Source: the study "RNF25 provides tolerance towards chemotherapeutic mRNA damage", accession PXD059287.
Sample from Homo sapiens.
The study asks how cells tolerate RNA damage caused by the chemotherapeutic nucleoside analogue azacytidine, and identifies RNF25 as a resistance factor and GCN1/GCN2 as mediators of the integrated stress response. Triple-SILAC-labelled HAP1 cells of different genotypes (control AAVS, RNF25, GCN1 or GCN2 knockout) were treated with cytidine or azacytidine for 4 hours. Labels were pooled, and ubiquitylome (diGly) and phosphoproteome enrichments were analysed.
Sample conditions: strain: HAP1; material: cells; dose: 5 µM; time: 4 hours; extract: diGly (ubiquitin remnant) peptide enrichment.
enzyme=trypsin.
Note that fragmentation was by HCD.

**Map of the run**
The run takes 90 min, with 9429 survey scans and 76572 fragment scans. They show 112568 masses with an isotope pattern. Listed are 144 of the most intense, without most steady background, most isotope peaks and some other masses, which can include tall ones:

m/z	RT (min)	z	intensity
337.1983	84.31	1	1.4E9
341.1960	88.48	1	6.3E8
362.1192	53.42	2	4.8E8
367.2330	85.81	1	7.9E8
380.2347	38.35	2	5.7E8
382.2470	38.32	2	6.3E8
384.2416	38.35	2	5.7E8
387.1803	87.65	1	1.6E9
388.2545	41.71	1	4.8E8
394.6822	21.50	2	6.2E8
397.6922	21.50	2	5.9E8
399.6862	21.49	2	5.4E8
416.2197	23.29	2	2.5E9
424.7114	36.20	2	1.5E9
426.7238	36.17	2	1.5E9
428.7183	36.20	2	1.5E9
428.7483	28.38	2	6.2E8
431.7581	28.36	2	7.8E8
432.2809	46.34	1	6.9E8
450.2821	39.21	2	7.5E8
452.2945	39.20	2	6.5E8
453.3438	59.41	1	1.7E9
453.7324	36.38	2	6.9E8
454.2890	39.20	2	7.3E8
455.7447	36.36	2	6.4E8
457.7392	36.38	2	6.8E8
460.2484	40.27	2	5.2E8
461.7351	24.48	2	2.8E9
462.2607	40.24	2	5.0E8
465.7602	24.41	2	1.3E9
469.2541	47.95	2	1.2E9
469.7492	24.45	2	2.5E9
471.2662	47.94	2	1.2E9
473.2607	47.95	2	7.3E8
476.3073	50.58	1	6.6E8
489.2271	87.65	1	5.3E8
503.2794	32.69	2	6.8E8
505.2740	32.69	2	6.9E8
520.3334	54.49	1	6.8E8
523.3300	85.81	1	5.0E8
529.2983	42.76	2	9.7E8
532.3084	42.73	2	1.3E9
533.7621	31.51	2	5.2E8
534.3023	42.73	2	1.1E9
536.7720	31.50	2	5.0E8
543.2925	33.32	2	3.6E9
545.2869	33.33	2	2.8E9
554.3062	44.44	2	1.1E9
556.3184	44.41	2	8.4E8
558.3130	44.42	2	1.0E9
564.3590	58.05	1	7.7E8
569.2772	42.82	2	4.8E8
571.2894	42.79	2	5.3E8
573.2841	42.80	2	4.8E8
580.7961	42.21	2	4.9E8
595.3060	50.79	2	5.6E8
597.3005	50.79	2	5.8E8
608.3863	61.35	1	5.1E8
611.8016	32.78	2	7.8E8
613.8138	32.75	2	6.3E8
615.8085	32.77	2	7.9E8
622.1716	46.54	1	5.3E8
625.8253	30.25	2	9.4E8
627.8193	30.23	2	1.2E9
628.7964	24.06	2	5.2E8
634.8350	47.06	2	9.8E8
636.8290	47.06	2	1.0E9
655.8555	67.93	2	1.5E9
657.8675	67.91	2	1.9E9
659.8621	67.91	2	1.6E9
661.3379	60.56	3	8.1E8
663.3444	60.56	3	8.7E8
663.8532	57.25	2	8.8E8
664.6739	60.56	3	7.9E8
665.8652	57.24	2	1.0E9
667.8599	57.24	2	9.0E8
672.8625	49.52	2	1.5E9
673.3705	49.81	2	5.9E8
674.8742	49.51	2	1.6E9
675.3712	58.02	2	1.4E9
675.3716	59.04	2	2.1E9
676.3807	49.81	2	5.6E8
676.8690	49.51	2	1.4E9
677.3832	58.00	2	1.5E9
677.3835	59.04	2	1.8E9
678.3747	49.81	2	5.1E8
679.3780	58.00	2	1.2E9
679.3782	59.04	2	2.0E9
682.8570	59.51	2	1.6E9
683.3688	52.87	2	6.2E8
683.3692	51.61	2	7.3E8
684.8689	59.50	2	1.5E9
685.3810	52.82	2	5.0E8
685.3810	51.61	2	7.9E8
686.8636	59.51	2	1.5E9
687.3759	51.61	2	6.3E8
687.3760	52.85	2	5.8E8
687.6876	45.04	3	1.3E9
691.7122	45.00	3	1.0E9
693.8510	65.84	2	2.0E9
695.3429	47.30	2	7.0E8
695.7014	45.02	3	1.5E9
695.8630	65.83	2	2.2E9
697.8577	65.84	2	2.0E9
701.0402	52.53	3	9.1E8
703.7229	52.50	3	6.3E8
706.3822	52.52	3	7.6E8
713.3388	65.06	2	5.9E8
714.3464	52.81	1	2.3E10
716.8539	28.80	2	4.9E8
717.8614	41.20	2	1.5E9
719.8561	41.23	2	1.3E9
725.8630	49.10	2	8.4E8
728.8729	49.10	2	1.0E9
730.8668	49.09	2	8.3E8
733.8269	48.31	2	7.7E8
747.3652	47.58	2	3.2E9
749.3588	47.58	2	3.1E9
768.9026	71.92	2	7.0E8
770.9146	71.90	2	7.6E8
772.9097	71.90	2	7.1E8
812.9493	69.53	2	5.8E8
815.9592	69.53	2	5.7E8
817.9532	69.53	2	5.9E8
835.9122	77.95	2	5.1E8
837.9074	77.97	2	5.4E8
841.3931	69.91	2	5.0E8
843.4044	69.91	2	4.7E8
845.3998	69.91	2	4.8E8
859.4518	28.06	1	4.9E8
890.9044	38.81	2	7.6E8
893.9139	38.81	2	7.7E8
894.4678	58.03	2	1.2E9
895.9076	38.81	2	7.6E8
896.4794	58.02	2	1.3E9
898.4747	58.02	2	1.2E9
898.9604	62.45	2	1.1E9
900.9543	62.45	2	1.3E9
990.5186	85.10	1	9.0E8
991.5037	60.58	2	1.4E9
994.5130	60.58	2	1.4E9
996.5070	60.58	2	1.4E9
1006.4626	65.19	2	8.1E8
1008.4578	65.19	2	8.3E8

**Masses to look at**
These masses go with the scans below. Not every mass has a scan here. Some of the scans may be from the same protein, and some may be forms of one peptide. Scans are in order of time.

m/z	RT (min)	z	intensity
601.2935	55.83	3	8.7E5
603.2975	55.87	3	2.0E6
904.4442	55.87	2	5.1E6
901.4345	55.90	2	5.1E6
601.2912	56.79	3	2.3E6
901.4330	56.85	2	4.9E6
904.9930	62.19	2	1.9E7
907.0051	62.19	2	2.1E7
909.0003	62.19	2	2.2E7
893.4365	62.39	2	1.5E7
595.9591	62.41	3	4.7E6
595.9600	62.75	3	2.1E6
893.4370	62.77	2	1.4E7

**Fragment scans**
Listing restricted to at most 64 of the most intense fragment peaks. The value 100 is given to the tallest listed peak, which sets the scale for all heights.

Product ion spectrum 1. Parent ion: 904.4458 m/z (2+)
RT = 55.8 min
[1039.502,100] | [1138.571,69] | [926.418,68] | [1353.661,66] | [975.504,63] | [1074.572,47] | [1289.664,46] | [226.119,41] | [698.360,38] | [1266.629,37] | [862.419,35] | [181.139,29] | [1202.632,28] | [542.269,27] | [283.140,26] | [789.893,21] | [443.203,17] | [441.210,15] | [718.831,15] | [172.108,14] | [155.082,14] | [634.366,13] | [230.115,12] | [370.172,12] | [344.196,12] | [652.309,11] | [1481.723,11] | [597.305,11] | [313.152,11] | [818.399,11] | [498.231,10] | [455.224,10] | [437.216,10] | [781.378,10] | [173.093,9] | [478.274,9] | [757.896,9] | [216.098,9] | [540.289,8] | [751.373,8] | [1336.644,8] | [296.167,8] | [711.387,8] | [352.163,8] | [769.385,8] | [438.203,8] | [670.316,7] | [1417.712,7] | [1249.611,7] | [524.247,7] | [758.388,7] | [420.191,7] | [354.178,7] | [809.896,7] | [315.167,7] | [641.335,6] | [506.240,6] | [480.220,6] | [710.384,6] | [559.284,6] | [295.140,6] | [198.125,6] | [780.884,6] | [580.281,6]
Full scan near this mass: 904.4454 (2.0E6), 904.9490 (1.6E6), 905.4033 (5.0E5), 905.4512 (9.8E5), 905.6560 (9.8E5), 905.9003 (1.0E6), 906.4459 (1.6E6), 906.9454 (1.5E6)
Matched peaks: 181.139 is y1 +R[+6.0201]; 296.167 is y2 +D; 443.203 is y3 +M[+15.9949]; 542.269 is y4 +V; 641.335 is y5 +V; 698.360 is y6 +G; 926.418 is y7 +C[+125.0477]; 1039.502 is y8 +L; 1138.571 is y9 +V; 1353.661 is y11 +SQ; 1481.723 is y12 +Q; 789.893 is y13²⁺ +P; 818.399 is y14²⁺ +G; 173.093 is b2 +TA; 230.115 is b3 +G; 455.224 is b5 +PQ; 670.316 is b7 +SQ; 769.385 is b8 +V; 478.274 is y4-CH4SO; 634.366 is y6-CH4SO; 862.419 is y7-CH4SO; 975.504 is y8-CH4SO; 1074.572 is y9-CH4SO; 1202.632 is y10-CH4SO; 1289.664 is y11-CH4SO; 1336.644 is y11-NH3; 757.896 is y13-CH4SO²⁺; 780.884 is y13-H2O²⁺; 781.378 is y13-NH3²⁺; 809.896 is y14-NH3²⁺; 155.082 is b2-H2O; 437.216 is b5-H2O; 438.203 is b5-NH3; 524.247 is b6-H2O; 652.309 is b7-H2O; 751.373 is b8-H2O; 198.125 is internal PQ-CO; 216.098 is internal QS; 226.119 is internal PQ; 283.140 is internal GPQ; 295.140 is internal PQS-H2O; 313.152 is internal PQS; 315.167 is internal SQV; 354.178 is internal AGPQ; 370.172 is internal GPQS; 441.210 is internal PQSQ
Putative peptide: TAGPQSQVLC[+125.0477]GVVM[+15.9949]DR[+6.0201] 90%
Protein: Alpha-adducin (ADD1, P35611)

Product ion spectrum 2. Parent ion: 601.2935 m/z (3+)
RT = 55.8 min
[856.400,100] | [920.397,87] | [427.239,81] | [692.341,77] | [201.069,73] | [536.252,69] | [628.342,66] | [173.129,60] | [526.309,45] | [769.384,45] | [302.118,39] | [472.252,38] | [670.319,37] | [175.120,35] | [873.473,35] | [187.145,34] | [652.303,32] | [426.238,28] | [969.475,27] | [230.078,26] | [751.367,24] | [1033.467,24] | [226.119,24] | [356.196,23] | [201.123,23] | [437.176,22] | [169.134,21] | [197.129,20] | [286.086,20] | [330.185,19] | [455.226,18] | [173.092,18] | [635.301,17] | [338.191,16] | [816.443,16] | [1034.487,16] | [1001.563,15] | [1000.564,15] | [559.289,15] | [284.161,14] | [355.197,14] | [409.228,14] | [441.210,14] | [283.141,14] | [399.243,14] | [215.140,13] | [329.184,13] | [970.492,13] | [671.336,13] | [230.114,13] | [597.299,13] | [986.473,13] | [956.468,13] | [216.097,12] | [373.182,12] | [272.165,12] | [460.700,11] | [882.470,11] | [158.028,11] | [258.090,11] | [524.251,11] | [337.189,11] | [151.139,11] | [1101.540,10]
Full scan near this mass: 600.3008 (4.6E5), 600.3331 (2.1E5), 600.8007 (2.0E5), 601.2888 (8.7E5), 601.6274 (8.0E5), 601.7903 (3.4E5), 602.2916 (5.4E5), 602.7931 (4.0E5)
Against scan 1, this peptide measures about 6.02 Da lighter. Recurring here: scan 1's b2, b3, b5, b7 and b8. Moved by the same mass: that scan's y1 to 175.120, y4 to 536.252, y6 to 692.341, y7 to 920.397.
Matched peaks: 175.120 is y1 +R; 536.252 is y4 +VM[+15.9949]D; 692.341 is y6 +GV; 920.397 is y7 +C[+125.0477]; 460.700 is y7²⁺; 173.092 is b2 +TA; 230.114 is b3 +G; 455.226 is b5 +PQ; 670.319 is b7 +SQ; 769.384 is b8 +V; 882.470 is b9 +L; 373.182 is y3-CH4SO; 472.252 is y4-CH4SO; 628.342 is y6-CH4SO; 856.400 is y7-CH4SO; 524.251 is b6-H2O; 652.303 is b7-H2O; 751.367 is b8-H2O; 226.119 is internal AGP; 283.141 is internal GPQ; 441.210 is internal PQSQ
Putative peptide: TAGPQSQVLC[+125.0477]GVVM[+15.9949]DR 90%
Protein: Alpha-adducin (ADD1, P35611)

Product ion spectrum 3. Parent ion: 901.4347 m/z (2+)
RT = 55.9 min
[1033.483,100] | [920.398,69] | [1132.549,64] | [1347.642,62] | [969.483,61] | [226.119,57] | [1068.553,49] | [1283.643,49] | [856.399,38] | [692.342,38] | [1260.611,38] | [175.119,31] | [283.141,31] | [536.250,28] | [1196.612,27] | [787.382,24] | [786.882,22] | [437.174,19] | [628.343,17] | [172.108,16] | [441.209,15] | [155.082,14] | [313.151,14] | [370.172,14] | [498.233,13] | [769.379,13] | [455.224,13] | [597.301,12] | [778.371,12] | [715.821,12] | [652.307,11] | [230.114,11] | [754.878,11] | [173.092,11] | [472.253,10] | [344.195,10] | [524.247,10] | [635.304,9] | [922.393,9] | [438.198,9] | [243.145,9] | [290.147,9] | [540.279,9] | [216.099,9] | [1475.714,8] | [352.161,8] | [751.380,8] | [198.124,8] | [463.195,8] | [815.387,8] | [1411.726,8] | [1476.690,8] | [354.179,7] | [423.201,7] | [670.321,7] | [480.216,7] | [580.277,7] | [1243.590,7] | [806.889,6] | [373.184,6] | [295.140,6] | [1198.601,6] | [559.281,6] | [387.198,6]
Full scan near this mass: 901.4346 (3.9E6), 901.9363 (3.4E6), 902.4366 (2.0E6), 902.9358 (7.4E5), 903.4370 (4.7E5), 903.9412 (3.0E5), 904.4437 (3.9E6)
The same neutral mass as scan 2, at another charge and at about the same time. Shared peaks include scan 2's b3, b5, b7, b8, y1, y4, y6 and y7.
Matched peaks: 175.119 is y1 +R; 290.147 is y2 +D; 536.250 is y4 +VM[+15.9949]; 692.342 is y6 +GV; 920.398 is y7 +C[+125.0477]; 1033.483 is y8 +L; 1132.549 is y9 +V; 1260.611 is y10 +Q; 1347.642 is y11 +S; 1475.714 is y12 +Q; 786.882 is y13²⁺ +P; 815.387 is y14²⁺ +G; 173.092 is b2 +TA; 230.114 is b3 +G; 455.224 is b5 +PQ; 670.321 is b7 +SQ; 769.379 is b8 +V; 373.184 is y3-CH4SO; 472.253 is y4-CH4SO; 628.343 is y6-CH4SO; 856.399 is y7-CH4SO; 969.483 is y8-CH4SO; 1068.553 is y9-CH4SO; 1196.612 is y10-CH4SO; 1243.590 is y10-NH3; 1283.643 is y11-CH4SO; 754.878 is y13-CH4SO²⁺; 778.371 is y13-NH3²⁺; 155.082 is b2-H2O; 438.198 is b5-NH3; 524.247 is b6-H2O; 652.307 is b7-H2O; 751.380 is b8-H2O; 198.124 is internal PQ-CO; 216.099 is internal QS; 226.119 is internal PQ; 283.141 is internal GPQ; 295.140 is internal PQS-H2O; 313.151 is internal PQS; 354.179 is internal AGPQ; 370.172 is internal GPQS; 441.209 is internal PQSQ; 540.279 is internal PQSQV; 787.382 is y13²⁺ 13C
Putative peptide: TAGPQSQVLC[+125.0477]GVVM[+15.9949]DR 90%
Protein: Alpha-adducin (ADD1, P35611)

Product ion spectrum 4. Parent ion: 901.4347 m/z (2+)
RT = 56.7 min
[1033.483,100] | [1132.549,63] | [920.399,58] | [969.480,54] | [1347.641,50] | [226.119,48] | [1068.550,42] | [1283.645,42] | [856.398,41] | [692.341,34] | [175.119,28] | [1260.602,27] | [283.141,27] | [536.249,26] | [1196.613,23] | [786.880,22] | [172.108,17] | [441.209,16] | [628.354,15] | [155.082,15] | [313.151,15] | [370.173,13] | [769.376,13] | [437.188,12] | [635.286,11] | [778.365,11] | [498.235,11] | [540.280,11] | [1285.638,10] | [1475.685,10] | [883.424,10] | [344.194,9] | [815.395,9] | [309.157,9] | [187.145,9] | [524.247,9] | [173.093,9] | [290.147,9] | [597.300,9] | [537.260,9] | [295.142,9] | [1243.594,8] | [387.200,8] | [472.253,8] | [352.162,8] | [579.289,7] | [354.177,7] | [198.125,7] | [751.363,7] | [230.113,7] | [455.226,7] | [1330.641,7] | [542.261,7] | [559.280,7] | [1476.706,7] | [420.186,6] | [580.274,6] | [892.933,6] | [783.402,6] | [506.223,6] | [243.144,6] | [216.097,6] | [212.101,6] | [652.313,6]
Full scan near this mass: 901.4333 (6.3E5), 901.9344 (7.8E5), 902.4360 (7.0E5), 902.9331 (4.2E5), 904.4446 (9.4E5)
Same precursor as scan 3. The peaks in common include scan 3's y7, y8, y9, y10, y11, y12, y13²⁺ and y14²⁺.
Matched peaks: 175.119 is y1 +R; 290.147 is y2 +D; 437.188 is y3 +M[+15.9949]; 536.249 is y4 +V; 692.341 is y6 +GV; 920.399 is y7 +C[+125.0477]; 1033.483 is y8 +L; 1132.549 is y9 +V; 1260.602 is y10 +Q; 1347.641 is y11 +S; 1475.685 is y12 +Q; 786.880 is y13²⁺ +P; 815.395 is y14²⁺ +G; 173.093 is b2 +TA; 230.113 is b3 +G; 455.226 is b5 +PQ; 542.261 is b6 +S; 769.376 is b8 +QV; 472.253 is y4-CH4SO; 856.398 is y7-CH4SO; 969.480 is y8-CH4SO; 1068.550 is y9-CH4SO; 1196.613 is y10-CH4SO; 1243.594 is y10-NH3; 1283.645 is y11-CH4SO; 778.365 is y13-NH3²⁺; 155.082 is b2-H2O; 212.101 is b3-H2O; 309.157 is b4-H2O; 524.247 is b6-H2O; 652.313 is b7-H2O; 198.125 is internal PQ-CO; 216.097 is internal QS; 226.119 is internal PQ; 283.141 is internal GPQ; 295.142 is internal PQS-H2O; 313.151 is internal PQS; 354.177 is internal AGPQ; 370.173 is internal GPQS; 441.209 is internal PQSQ; 498.235 is internal VLC[+125.0477]G; 540.280 is internal PQSQV
Putative peptide: TAGPQSQVLC[+125.0477]GVVM[+15.9949]DR 90%
Protein: Alpha-adducin (ADD1, P35611)

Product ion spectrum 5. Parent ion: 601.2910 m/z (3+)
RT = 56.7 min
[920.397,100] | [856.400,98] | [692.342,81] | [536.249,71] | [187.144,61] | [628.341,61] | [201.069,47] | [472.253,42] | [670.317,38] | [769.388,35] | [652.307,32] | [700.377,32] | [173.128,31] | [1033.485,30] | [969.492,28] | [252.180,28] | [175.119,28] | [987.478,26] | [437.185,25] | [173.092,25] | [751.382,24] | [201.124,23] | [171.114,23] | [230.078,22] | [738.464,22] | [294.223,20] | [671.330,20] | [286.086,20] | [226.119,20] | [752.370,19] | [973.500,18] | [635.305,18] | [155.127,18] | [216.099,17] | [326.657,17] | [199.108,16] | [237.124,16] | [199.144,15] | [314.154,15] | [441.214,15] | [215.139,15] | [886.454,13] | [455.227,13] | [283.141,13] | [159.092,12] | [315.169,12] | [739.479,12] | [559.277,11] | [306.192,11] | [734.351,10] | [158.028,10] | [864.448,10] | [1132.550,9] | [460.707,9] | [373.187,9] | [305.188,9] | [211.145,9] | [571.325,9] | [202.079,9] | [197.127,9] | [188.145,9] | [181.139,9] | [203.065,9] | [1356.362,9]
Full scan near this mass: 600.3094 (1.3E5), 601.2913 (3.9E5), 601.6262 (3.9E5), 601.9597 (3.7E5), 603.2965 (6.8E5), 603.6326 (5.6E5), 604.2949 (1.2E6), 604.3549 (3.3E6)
The same neutral mass as scan 3, at another charge. The peaks in common include scan 3's b7, b8, y1, y4, y6, y7, y8 and y9.
Matched peaks: 175.119 is y1 +R; 437.185 is y3 +M[+15.9949]D; 536.249 is y4 +V; 692.342 is y6 +GV; 920.397 is y7 +C[+125.0477]; 460.707 is y7²⁺; 1033.485 is y8 +L; 1132.550 is y9 +V; 173.092 is b2 +TA; 455.227 is b5 +GPQ; 670.317 is b7 +SQ; 769.388 is b8 +V; 373.187 is y3-CH4SO; 472.253 is y4-CH4SO; 571.325 is y5-CH4SO; 628.341 is y6-CH4SO; 856.400 is y7-CH4SO; 652.307 is b7-H2O; 751.382 is b8-H2O; 226.119 is internal AGP; 283.141 is internal GPQ; 315.169 is internal SQV; 441.214 is internal VLC[+125.0477]
Putative peptide: TAGPQSQVLC[+125.0477]GVVM[+15.9949]DR 90%
Protein: Alpha-adducin (ADD1, P35611)

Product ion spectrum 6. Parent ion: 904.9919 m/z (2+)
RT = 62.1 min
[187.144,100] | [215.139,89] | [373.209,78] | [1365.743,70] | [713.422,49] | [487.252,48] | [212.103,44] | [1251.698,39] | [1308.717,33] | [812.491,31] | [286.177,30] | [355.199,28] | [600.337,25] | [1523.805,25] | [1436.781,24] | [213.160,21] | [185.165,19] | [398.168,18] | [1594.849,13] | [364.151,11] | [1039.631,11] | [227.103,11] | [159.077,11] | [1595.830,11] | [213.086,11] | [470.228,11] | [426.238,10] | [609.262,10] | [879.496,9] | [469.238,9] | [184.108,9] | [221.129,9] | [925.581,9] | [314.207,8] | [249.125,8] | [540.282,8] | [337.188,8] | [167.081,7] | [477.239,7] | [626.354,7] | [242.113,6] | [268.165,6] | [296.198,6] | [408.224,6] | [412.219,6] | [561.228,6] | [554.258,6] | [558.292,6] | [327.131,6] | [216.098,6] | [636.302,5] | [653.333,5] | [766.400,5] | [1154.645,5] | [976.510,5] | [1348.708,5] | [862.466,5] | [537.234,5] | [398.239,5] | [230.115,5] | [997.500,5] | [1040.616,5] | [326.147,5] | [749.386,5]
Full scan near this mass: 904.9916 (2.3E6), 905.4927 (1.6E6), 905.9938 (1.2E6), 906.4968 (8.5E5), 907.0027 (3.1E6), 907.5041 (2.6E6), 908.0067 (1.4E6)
Matched peaks: 487.252 is y4; 600.337 is y5 +L; 713.422 is y6 +L; 812.491 is y7 +V; 925.581 is y8 +L; 1154.645 is y10 +DN; 1251.698 is y11 +P; 626.354 is y11²⁺; 1308.717 is y12 +G; 1365.743 is y13 +G; 1523.805 is y15 +SA; 1594.849 is y16 +A; 215.139 is b2 +TL; 286.177 is b3 +A; 373.209 is b4 +S; 558.292 is b7 +AGG; 997.500 is b11; 1436.781 is b15; 469.238 is y4-H2O; 470.228 is y4-NH3; 1348.708 is y13-NH3; 268.165 is b3-H2O; 355.199 is b4-H2O; 426.238 is b5-H2O; 540.282 is b7-H2O; 187.144 is a2; 159.077 is internal AS; 184.108 is internal NP-CO; 185.165 is internal LV-CO; 212.103 is internal NP; 213.086 is internal PD; 213.160 is internal LV; 216.098 is internal SAG; 227.103 is internal PE; 230.115 is internal ASA; 327.131 is internal PDN
Putative peptide: TLASAGGPDNLVLLNPEK 99%
Protein: Alpha-adducin (ADD1, P35611)

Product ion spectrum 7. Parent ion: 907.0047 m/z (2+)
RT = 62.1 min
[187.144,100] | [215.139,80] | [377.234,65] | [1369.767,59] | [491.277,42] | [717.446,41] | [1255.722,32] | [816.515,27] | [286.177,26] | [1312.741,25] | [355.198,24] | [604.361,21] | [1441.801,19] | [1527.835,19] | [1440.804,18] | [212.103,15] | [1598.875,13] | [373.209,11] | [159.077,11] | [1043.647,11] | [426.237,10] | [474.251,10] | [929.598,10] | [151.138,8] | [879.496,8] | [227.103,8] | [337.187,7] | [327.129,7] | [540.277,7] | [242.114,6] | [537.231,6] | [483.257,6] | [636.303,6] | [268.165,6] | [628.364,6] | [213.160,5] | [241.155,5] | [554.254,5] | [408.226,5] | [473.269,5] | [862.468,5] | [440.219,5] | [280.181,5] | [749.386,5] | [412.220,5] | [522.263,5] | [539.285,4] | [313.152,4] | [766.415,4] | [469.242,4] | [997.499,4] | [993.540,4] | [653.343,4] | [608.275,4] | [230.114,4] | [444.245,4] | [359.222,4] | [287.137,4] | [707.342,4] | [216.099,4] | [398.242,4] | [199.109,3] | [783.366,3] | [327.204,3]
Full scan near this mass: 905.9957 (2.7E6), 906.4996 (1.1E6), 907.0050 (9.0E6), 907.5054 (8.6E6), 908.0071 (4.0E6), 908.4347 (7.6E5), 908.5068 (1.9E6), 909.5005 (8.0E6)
Compared with scan 6, the neutral mass is about 4.03 Da heavier. Recurring here: scan 6's b2, b3, b4 and b11. Shifted by that mass: that scan's y4 to 491.277, y5 to 604.361, y6 to 717.446, y7 to 816.515, y8 to 929.598.
Matched peaks: 151.138 is y1 +K(+4); 280.181 is y2 +E; 377.234 is y3 +P; 491.277 is y4 +N; 604.361 is y5 +L; 717.446 is y6 +L; 816.515 is y7 +V; 929.598 is y8 +L; 1043.647 is y9 +N; 1255.722 is y11 +PD; 628.364 is y11²⁺; 1312.741 is y12 +G; 1369.767 is y13 +G; 1440.804 is y14 +A; 1527.835 is y15 +S; 1598.875 is y16 +A; 215.139 is b2 +TL; 286.177 is b3 +A; 373.209 is b4 +S; 444.245 is b5 +A; 997.499 is b11; 359.222 is y3-H2O; 473.269 is y4-H2O; 474.251 is y4-NH3; 268.165 is b3-H2O; 355.198 is b4-H2O; 426.237 is b5-H2O; 483.257 is b6-H2O; 540.277 is b7-H2O; 187.144 is a2; 159.077 is internal AS; 199.109 is internal PE-CO; 212.103 is internal NP; 213.160 is internal LV; 216.099 is internal SAG; 227.103 is internal PE; 230.114 is internal ASA; 287.137 is internal ASAG; 327.129 is internal PDN; 327.204 is internal NLV; 539.285 is internal PDNLV; 1441.801 is y14 13C
Putative peptide: TLASAGGPDNLVLLNPEK(+4) 99%
Protein: Alpha-adducin (ADD1, P35611)

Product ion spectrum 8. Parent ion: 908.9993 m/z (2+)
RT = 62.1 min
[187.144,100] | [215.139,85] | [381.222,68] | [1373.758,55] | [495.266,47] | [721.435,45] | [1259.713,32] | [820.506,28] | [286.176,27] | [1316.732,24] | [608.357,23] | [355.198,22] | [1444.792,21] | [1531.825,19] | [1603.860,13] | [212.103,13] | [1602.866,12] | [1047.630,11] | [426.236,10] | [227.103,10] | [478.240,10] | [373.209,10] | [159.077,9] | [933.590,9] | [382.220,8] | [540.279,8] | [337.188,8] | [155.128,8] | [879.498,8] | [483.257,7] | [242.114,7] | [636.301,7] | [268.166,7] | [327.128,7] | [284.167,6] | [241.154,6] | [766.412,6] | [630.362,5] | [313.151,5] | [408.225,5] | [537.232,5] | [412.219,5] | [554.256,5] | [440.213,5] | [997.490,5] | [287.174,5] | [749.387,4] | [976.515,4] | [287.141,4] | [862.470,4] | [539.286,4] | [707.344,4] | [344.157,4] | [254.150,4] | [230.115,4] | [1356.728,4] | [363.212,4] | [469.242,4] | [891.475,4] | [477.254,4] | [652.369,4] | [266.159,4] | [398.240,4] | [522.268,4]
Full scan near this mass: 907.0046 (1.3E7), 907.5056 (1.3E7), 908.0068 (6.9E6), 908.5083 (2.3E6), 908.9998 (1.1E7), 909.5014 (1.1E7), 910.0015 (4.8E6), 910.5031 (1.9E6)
Against scan 6, the neutral mass is about 8.01 Da heavier. Shared peaks include that scan's b2, b3, b4 and b11. Moved by the same mass: scan 6's y4 to 495.266, y5 to 608.357, y6 to 721.435, y7 to 820.506, y8 to 933.590.
Matched peaks: 155.128 is y1 +K(+8); 284.167 is y2 +E; 381.222 is y3 +P; 495.266 is y4 +N; 608.357 is y5 +L; 721.435 is y6 +L; 820.506 is y7 +V; 933.590 is y8 +L; 1047.630 is y9 +N; 1259.713 is y11 +PD; 630.362 is y11²⁺; 1316.732 is y12 +G; 1373.758 is y13 +G; 1444.792 is y14 +A; 1531.825 is y15 +S; 766.412 is y15²⁺; 1602.866 is y16 +A; 215.139 is b2 +TL; 286.176 is b3 +A; 373.209 is b4 +S; 997.490 is b11; 266.159 is y2-H2O; 363.212 is y3-H2O; 477.254 is y4-H2O; 478.240 is y4-NH3; 1356.728 is y13-NH3; 268.166 is b3-H2O; 355.198 is b4-H2O; 426.236 is b5-H2O; 483.257 is b6-H2O; 540.279 is b7-H2O; 187.144 is a2; 159.077 is internal AS; 212.103 is internal NP; 227.103 is internal PE; 230.115 is internal ASA; 327.128 is internal PDN; 440.213 is internal PDNL; 539.286 is internal PDNLV; 652.369 is internal PDNLVL; 1603.860 is y16 13C
Putative peptide: TLASAGGPDNLVLLNPEK(+8) 99%
Protein: Alpha-adducin (ADD1, P35611)

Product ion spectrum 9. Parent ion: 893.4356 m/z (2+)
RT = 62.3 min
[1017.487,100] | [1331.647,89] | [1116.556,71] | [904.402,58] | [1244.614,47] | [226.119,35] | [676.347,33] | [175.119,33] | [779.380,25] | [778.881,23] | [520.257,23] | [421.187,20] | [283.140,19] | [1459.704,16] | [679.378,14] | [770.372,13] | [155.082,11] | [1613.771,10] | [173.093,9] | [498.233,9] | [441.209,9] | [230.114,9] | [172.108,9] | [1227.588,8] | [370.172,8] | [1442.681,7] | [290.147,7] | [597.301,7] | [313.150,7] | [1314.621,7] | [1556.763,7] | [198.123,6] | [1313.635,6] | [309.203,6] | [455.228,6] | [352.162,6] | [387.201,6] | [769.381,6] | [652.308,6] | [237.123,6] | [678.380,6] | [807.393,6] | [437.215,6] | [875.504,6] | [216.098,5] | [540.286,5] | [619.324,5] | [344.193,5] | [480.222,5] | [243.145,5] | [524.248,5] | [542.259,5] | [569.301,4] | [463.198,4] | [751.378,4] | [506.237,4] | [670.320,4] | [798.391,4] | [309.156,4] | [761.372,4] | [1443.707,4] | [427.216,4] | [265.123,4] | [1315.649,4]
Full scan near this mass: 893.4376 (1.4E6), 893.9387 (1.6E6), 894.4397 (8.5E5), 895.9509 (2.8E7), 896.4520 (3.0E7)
Against scan 5, this peptide measures about 15.99 Da lighter. The peaks in common include scan 5's b2, b5, b7, b8 and y1. Moved by the same mass: scan 5's y3 to 421.187, y4 to 520.257, y6 to 676.347, y7 to 904.402, y8 to 1017.487.
Matched peaks: 175.119 is y1 +R; 290.147 is y2 +D; 421.187 is y3 +M; 520.257 is y4 +V; 619.324 is y5 +V; 676.347 is y6 +G; 904.402 is y7 +C[+125.0477]; 1017.487 is y8 +L; 1116.556 is y9 +V; 1244.614 is y10 +Q; 1331.647 is y11 +S; 1459.704 is y12 +Q; 1556.763 is y13 +P; 778.881 is y13²⁺; 1613.771 is y14 +G; 807.393 is y14²⁺; 173.093 is b2 +TA; 230.114 is b3 +G; 455.228 is b5 +PQ; 542.259 is b6 +S; 670.320 is b7 +Q; 769.381 is b8 +V; 1227.588 is y10-NH3; 1313.635 is y11-H2O; 1314.621 is y11-NH3; 1442.681 is y12-NH3; 770.372 is y13-NH3²⁺; 798.391 is y14-H2O²⁺; 155.082 is b2-H2O; 309.156 is b4-H2O; 437.215 is b5-H2O; 524.248 is b6-H2O; 652.308 is b7-H2O; 751.378 is b8-H2O; 198.123 is internal PQ-CO; 216.098 is internal QS; 226.119 is internal PQ; 283.140 is internal GPQ; 313.150 is internal PQS; 370.172 is internal GPQS; 441.209 is internal PQSQ; 779.380 is y13²⁺ 13C
Putative peptide: TAGPQSQVLC[+125.0477]GVVMDR 90%
Protein: Alpha-adducin (ADD1, P35611)

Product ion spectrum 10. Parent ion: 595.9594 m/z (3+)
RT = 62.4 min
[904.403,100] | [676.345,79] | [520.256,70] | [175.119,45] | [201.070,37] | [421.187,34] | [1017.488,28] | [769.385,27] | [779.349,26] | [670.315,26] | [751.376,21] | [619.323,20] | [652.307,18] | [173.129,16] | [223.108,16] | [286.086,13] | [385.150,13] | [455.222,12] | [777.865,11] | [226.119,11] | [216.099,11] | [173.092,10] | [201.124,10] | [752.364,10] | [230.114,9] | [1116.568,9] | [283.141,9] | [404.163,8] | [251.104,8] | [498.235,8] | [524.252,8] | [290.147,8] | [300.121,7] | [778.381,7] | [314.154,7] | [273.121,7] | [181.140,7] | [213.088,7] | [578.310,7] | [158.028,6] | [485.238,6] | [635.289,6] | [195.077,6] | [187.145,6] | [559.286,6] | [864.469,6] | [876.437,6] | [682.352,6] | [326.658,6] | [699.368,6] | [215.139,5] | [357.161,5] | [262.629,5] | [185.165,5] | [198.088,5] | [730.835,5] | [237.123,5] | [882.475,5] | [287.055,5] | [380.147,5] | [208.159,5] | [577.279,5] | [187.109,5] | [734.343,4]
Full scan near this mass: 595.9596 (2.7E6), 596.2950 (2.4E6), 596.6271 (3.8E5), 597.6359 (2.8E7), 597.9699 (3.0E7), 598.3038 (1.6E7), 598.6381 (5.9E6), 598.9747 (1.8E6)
The same neutral mass as scan 9, in a different charge state and at about the same time. The peaks in common include that scan's y1, y2, y3, y4, y5, y6, y7 and y8.
Matched peaks: 175.119 is y1 +R; 290.147 is y2 +D; 421.187 is y3 +M; 520.256 is y4 +V; 619.323 is y5 +V; 676.345 is y6 +G; 904.403 is y7 +C[+125.0477]; 1017.488 is y8 +L; 173.092 is b2 +TA; 230.114 is b3 +G; 455.222 is b5 +PQ; 670.315 is b7 +SQ; 769.385 is b8 +V; 882.475 is b9 +L; 273.121 is y2-NH3; 404.163 is y3-NH3; 524.252 is b6-H2O; 652.307 is b7-H2O; 751.376 is b8-H2O; 752.364 is b8-NH3; 198.088 is internal QS-H2O; 216.099 is internal QS; 226.119 is internal PQ; 283.141 is internal GPQ; 286.086 is internal C[+125.0477]G; 498.235 is internal VLC[+125.0477]G
Putative peptide: TAGPQSQVLC[+125.0477]GVVMDR 90%
Protein: Alpha-adducin (ADD1, P35611)

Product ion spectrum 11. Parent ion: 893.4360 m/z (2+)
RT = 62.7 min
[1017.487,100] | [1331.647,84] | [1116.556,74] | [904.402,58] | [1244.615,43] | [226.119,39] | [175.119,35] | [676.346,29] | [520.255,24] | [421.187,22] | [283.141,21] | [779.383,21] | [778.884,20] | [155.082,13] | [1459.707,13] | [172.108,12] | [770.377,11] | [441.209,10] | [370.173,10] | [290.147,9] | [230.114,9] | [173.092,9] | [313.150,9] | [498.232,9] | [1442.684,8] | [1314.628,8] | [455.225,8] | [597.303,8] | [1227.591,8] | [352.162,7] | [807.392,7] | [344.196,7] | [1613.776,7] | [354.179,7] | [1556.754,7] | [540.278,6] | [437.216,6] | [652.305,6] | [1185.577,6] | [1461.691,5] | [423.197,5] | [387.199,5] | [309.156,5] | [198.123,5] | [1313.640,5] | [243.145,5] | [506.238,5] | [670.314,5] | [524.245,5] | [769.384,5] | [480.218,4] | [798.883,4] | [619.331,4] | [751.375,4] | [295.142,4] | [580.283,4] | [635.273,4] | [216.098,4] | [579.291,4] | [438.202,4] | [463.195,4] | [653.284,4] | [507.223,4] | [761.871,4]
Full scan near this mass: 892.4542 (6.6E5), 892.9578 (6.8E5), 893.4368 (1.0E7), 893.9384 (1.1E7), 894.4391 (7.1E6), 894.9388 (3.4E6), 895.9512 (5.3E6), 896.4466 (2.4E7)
Same precursor as scan 9 and at about the same time. Recurring here: scan 9's y9, y10, y11, y12, y13, y13²⁺, y14 and y14²⁺.
Matched peaks: 175.119 is y1 +R; 290.147 is y2 +D; 421.187 is y3 +M; 520.255 is y4 +V; 676.346 is y6 +GV; 904.402 is y7 +C[+125.0477]; 1017.487 is y8 +L; 1116.556 is y9 +V; 1244.615 is y10 +Q; 1331.647 is y11 +S; 1459.707 is y12 +Q; 1556.754 is y13 +P; 778.884 is y13²⁺; 1613.776 is y14 +G; 807.392 is y14²⁺; 173.092 is b2 +TA; 230.114 is b3 +G; 455.225 is b5 +PQ; 670.314 is b7 +SQ; 769.384 is b8 +V; 1227.591 is y10-NH3; 1313.640 is y11-H2O; 1314.628 is y11-NH3; 1442.684 is y12-NH3; 770.377 is y13-NH3²⁺; 798.883 is y14-NH3²⁺; 155.082 is b2-H2O; 309.156 is b4-H2O; 437.216 is b5-H2O; 438.202 is b5-NH3; 524.245 is b6-H2O; 652.305 is b7-H2O; 653.284 is b7-NH3; 751.375 is b8-H2O; 198.123 is internal PQ-CO; 216.098 is internal QS; 226.119 is internal PQ; 283.141 is internal GPQ; 295.142 is internal PQS-H2O; 313.150 is internal PQS; 354.179 is internal AGPQ; 370.173 is internal GPQS; 441.209 is internal PQSQ; 540.278 is internal PQSQV; 779.383 is y13²⁺ 13C
Putative peptide: TAGPQSQVLC[+125.0477]GVVMDR 90%
Protein: Alpha-adducin (ADD1, P35611)

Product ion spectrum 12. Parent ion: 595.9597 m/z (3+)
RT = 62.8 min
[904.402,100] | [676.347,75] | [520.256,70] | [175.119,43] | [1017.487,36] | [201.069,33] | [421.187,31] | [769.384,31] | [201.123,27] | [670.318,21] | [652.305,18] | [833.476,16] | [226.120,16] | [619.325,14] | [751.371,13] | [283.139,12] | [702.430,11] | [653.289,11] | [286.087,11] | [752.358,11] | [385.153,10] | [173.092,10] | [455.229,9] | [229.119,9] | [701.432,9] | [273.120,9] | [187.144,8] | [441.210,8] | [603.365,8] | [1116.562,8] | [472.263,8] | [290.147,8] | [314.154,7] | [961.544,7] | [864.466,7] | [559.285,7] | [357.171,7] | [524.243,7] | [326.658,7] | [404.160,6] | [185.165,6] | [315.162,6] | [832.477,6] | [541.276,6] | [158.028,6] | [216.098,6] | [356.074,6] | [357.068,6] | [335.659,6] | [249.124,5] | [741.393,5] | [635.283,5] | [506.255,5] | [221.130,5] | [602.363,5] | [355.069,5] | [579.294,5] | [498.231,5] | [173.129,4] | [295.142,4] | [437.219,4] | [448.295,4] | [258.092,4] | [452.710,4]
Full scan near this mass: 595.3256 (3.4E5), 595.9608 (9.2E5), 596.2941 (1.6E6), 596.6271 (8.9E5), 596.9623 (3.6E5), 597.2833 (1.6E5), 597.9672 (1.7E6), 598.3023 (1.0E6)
The same neutral mass as scan 11, in a different charge state and at about the same time. The peaks in common include scan 11's y1, y2, y3, y4, y6, y7, y8 and y9.
Matched peaks: 175.119 is y1 +R; 290.147 is y2 +D; 421.187 is y3 +M; 520.256 is y4 +V; 619.325 is y5 +V; 676.347 is y6 +G; 904.402 is y7 +C[+125.0477]; 452.710 is y7²⁺; 1017.487 is y8 +L; 1116.562 is y9 +V; 173.092 is b2 +TA; 455.229 is b5 +GPQ; 670.318 is b7 +SQ; 769.384 is b8 +V; 273.120 is y2-NH3; 404.160 is y3-NH3; 437.219 is b5-H2O; 524.243 is b6-H2O; 652.305 is b7-H2O; 653.289 is b7-NH3; 751.371 is b8-H2O; 752.358 is b8-NH3; 864.466 is b9-H2O; 741.393 is a8; 216.098 is internal QS; 226.120 is internal PQ; 258.092 is internal C[+125.0477]G-CO; 283.139 is internal GPQ; 286.087 is internal C[+125.0477]G; 385.153 is internal C[+125.0477]GV; 441.210 is internal PQSQ
Putative peptide: TAGPQSQVLC[+125.0477]GVVMDR 90%
Protein: Alpha-adducin (ADD1, P35611)

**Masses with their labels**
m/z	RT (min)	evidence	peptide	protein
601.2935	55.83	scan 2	TAGPQSQVLC[+125.0477]GVVM[+15.9949]DR	ADD1
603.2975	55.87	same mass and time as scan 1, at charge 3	TAGPQSQVLC[+125.0477]GVVM[+15.9949]DR[+6.0201]	ADD1
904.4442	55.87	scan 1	TAGPQSQVLC[+125.0477]GVVM[+15.9949]DR[+6.0201]	ADD1
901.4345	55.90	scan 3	TAGPQSQVLC[+125.0477]GVVM[+15.9949]DR	ADD1
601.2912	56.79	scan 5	TAGPQSQVLC[+125.0477]GVVM[+15.9949]DR	ADD1
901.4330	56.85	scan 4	TAGPQSQVLC[+125.0477]GVVM[+15.9949]DR	ADD1
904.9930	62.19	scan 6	TLASAGGPDNLVLLNPEK	ADD1
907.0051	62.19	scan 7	TLASAGGPDNLVLLNPEK(+4)	ADD1
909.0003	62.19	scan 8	TLASAGGPDNLVLLNPEK(+8)	ADD1
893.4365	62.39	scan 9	TAGPQSQVLC[+125.0477]GVVMDR	ADD1
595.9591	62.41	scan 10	TAGPQSQVLC[+125.0477]GVVMDR	ADD1
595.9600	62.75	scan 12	TAGPQSQVLC[+125.0477]GVVMDR	ADD1
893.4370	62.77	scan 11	TAGPQSQVLC[+125.0477]GVVMDR	ADD1

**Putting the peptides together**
- Scans 1, 2, 3, 4, 5, 6, 7, 8, 9, 10, 11 and 12: 2 peptides of Alpha-adducin (ADD1, P35611). These scans cover residues 331-348 and 516-531 of its 737 residues.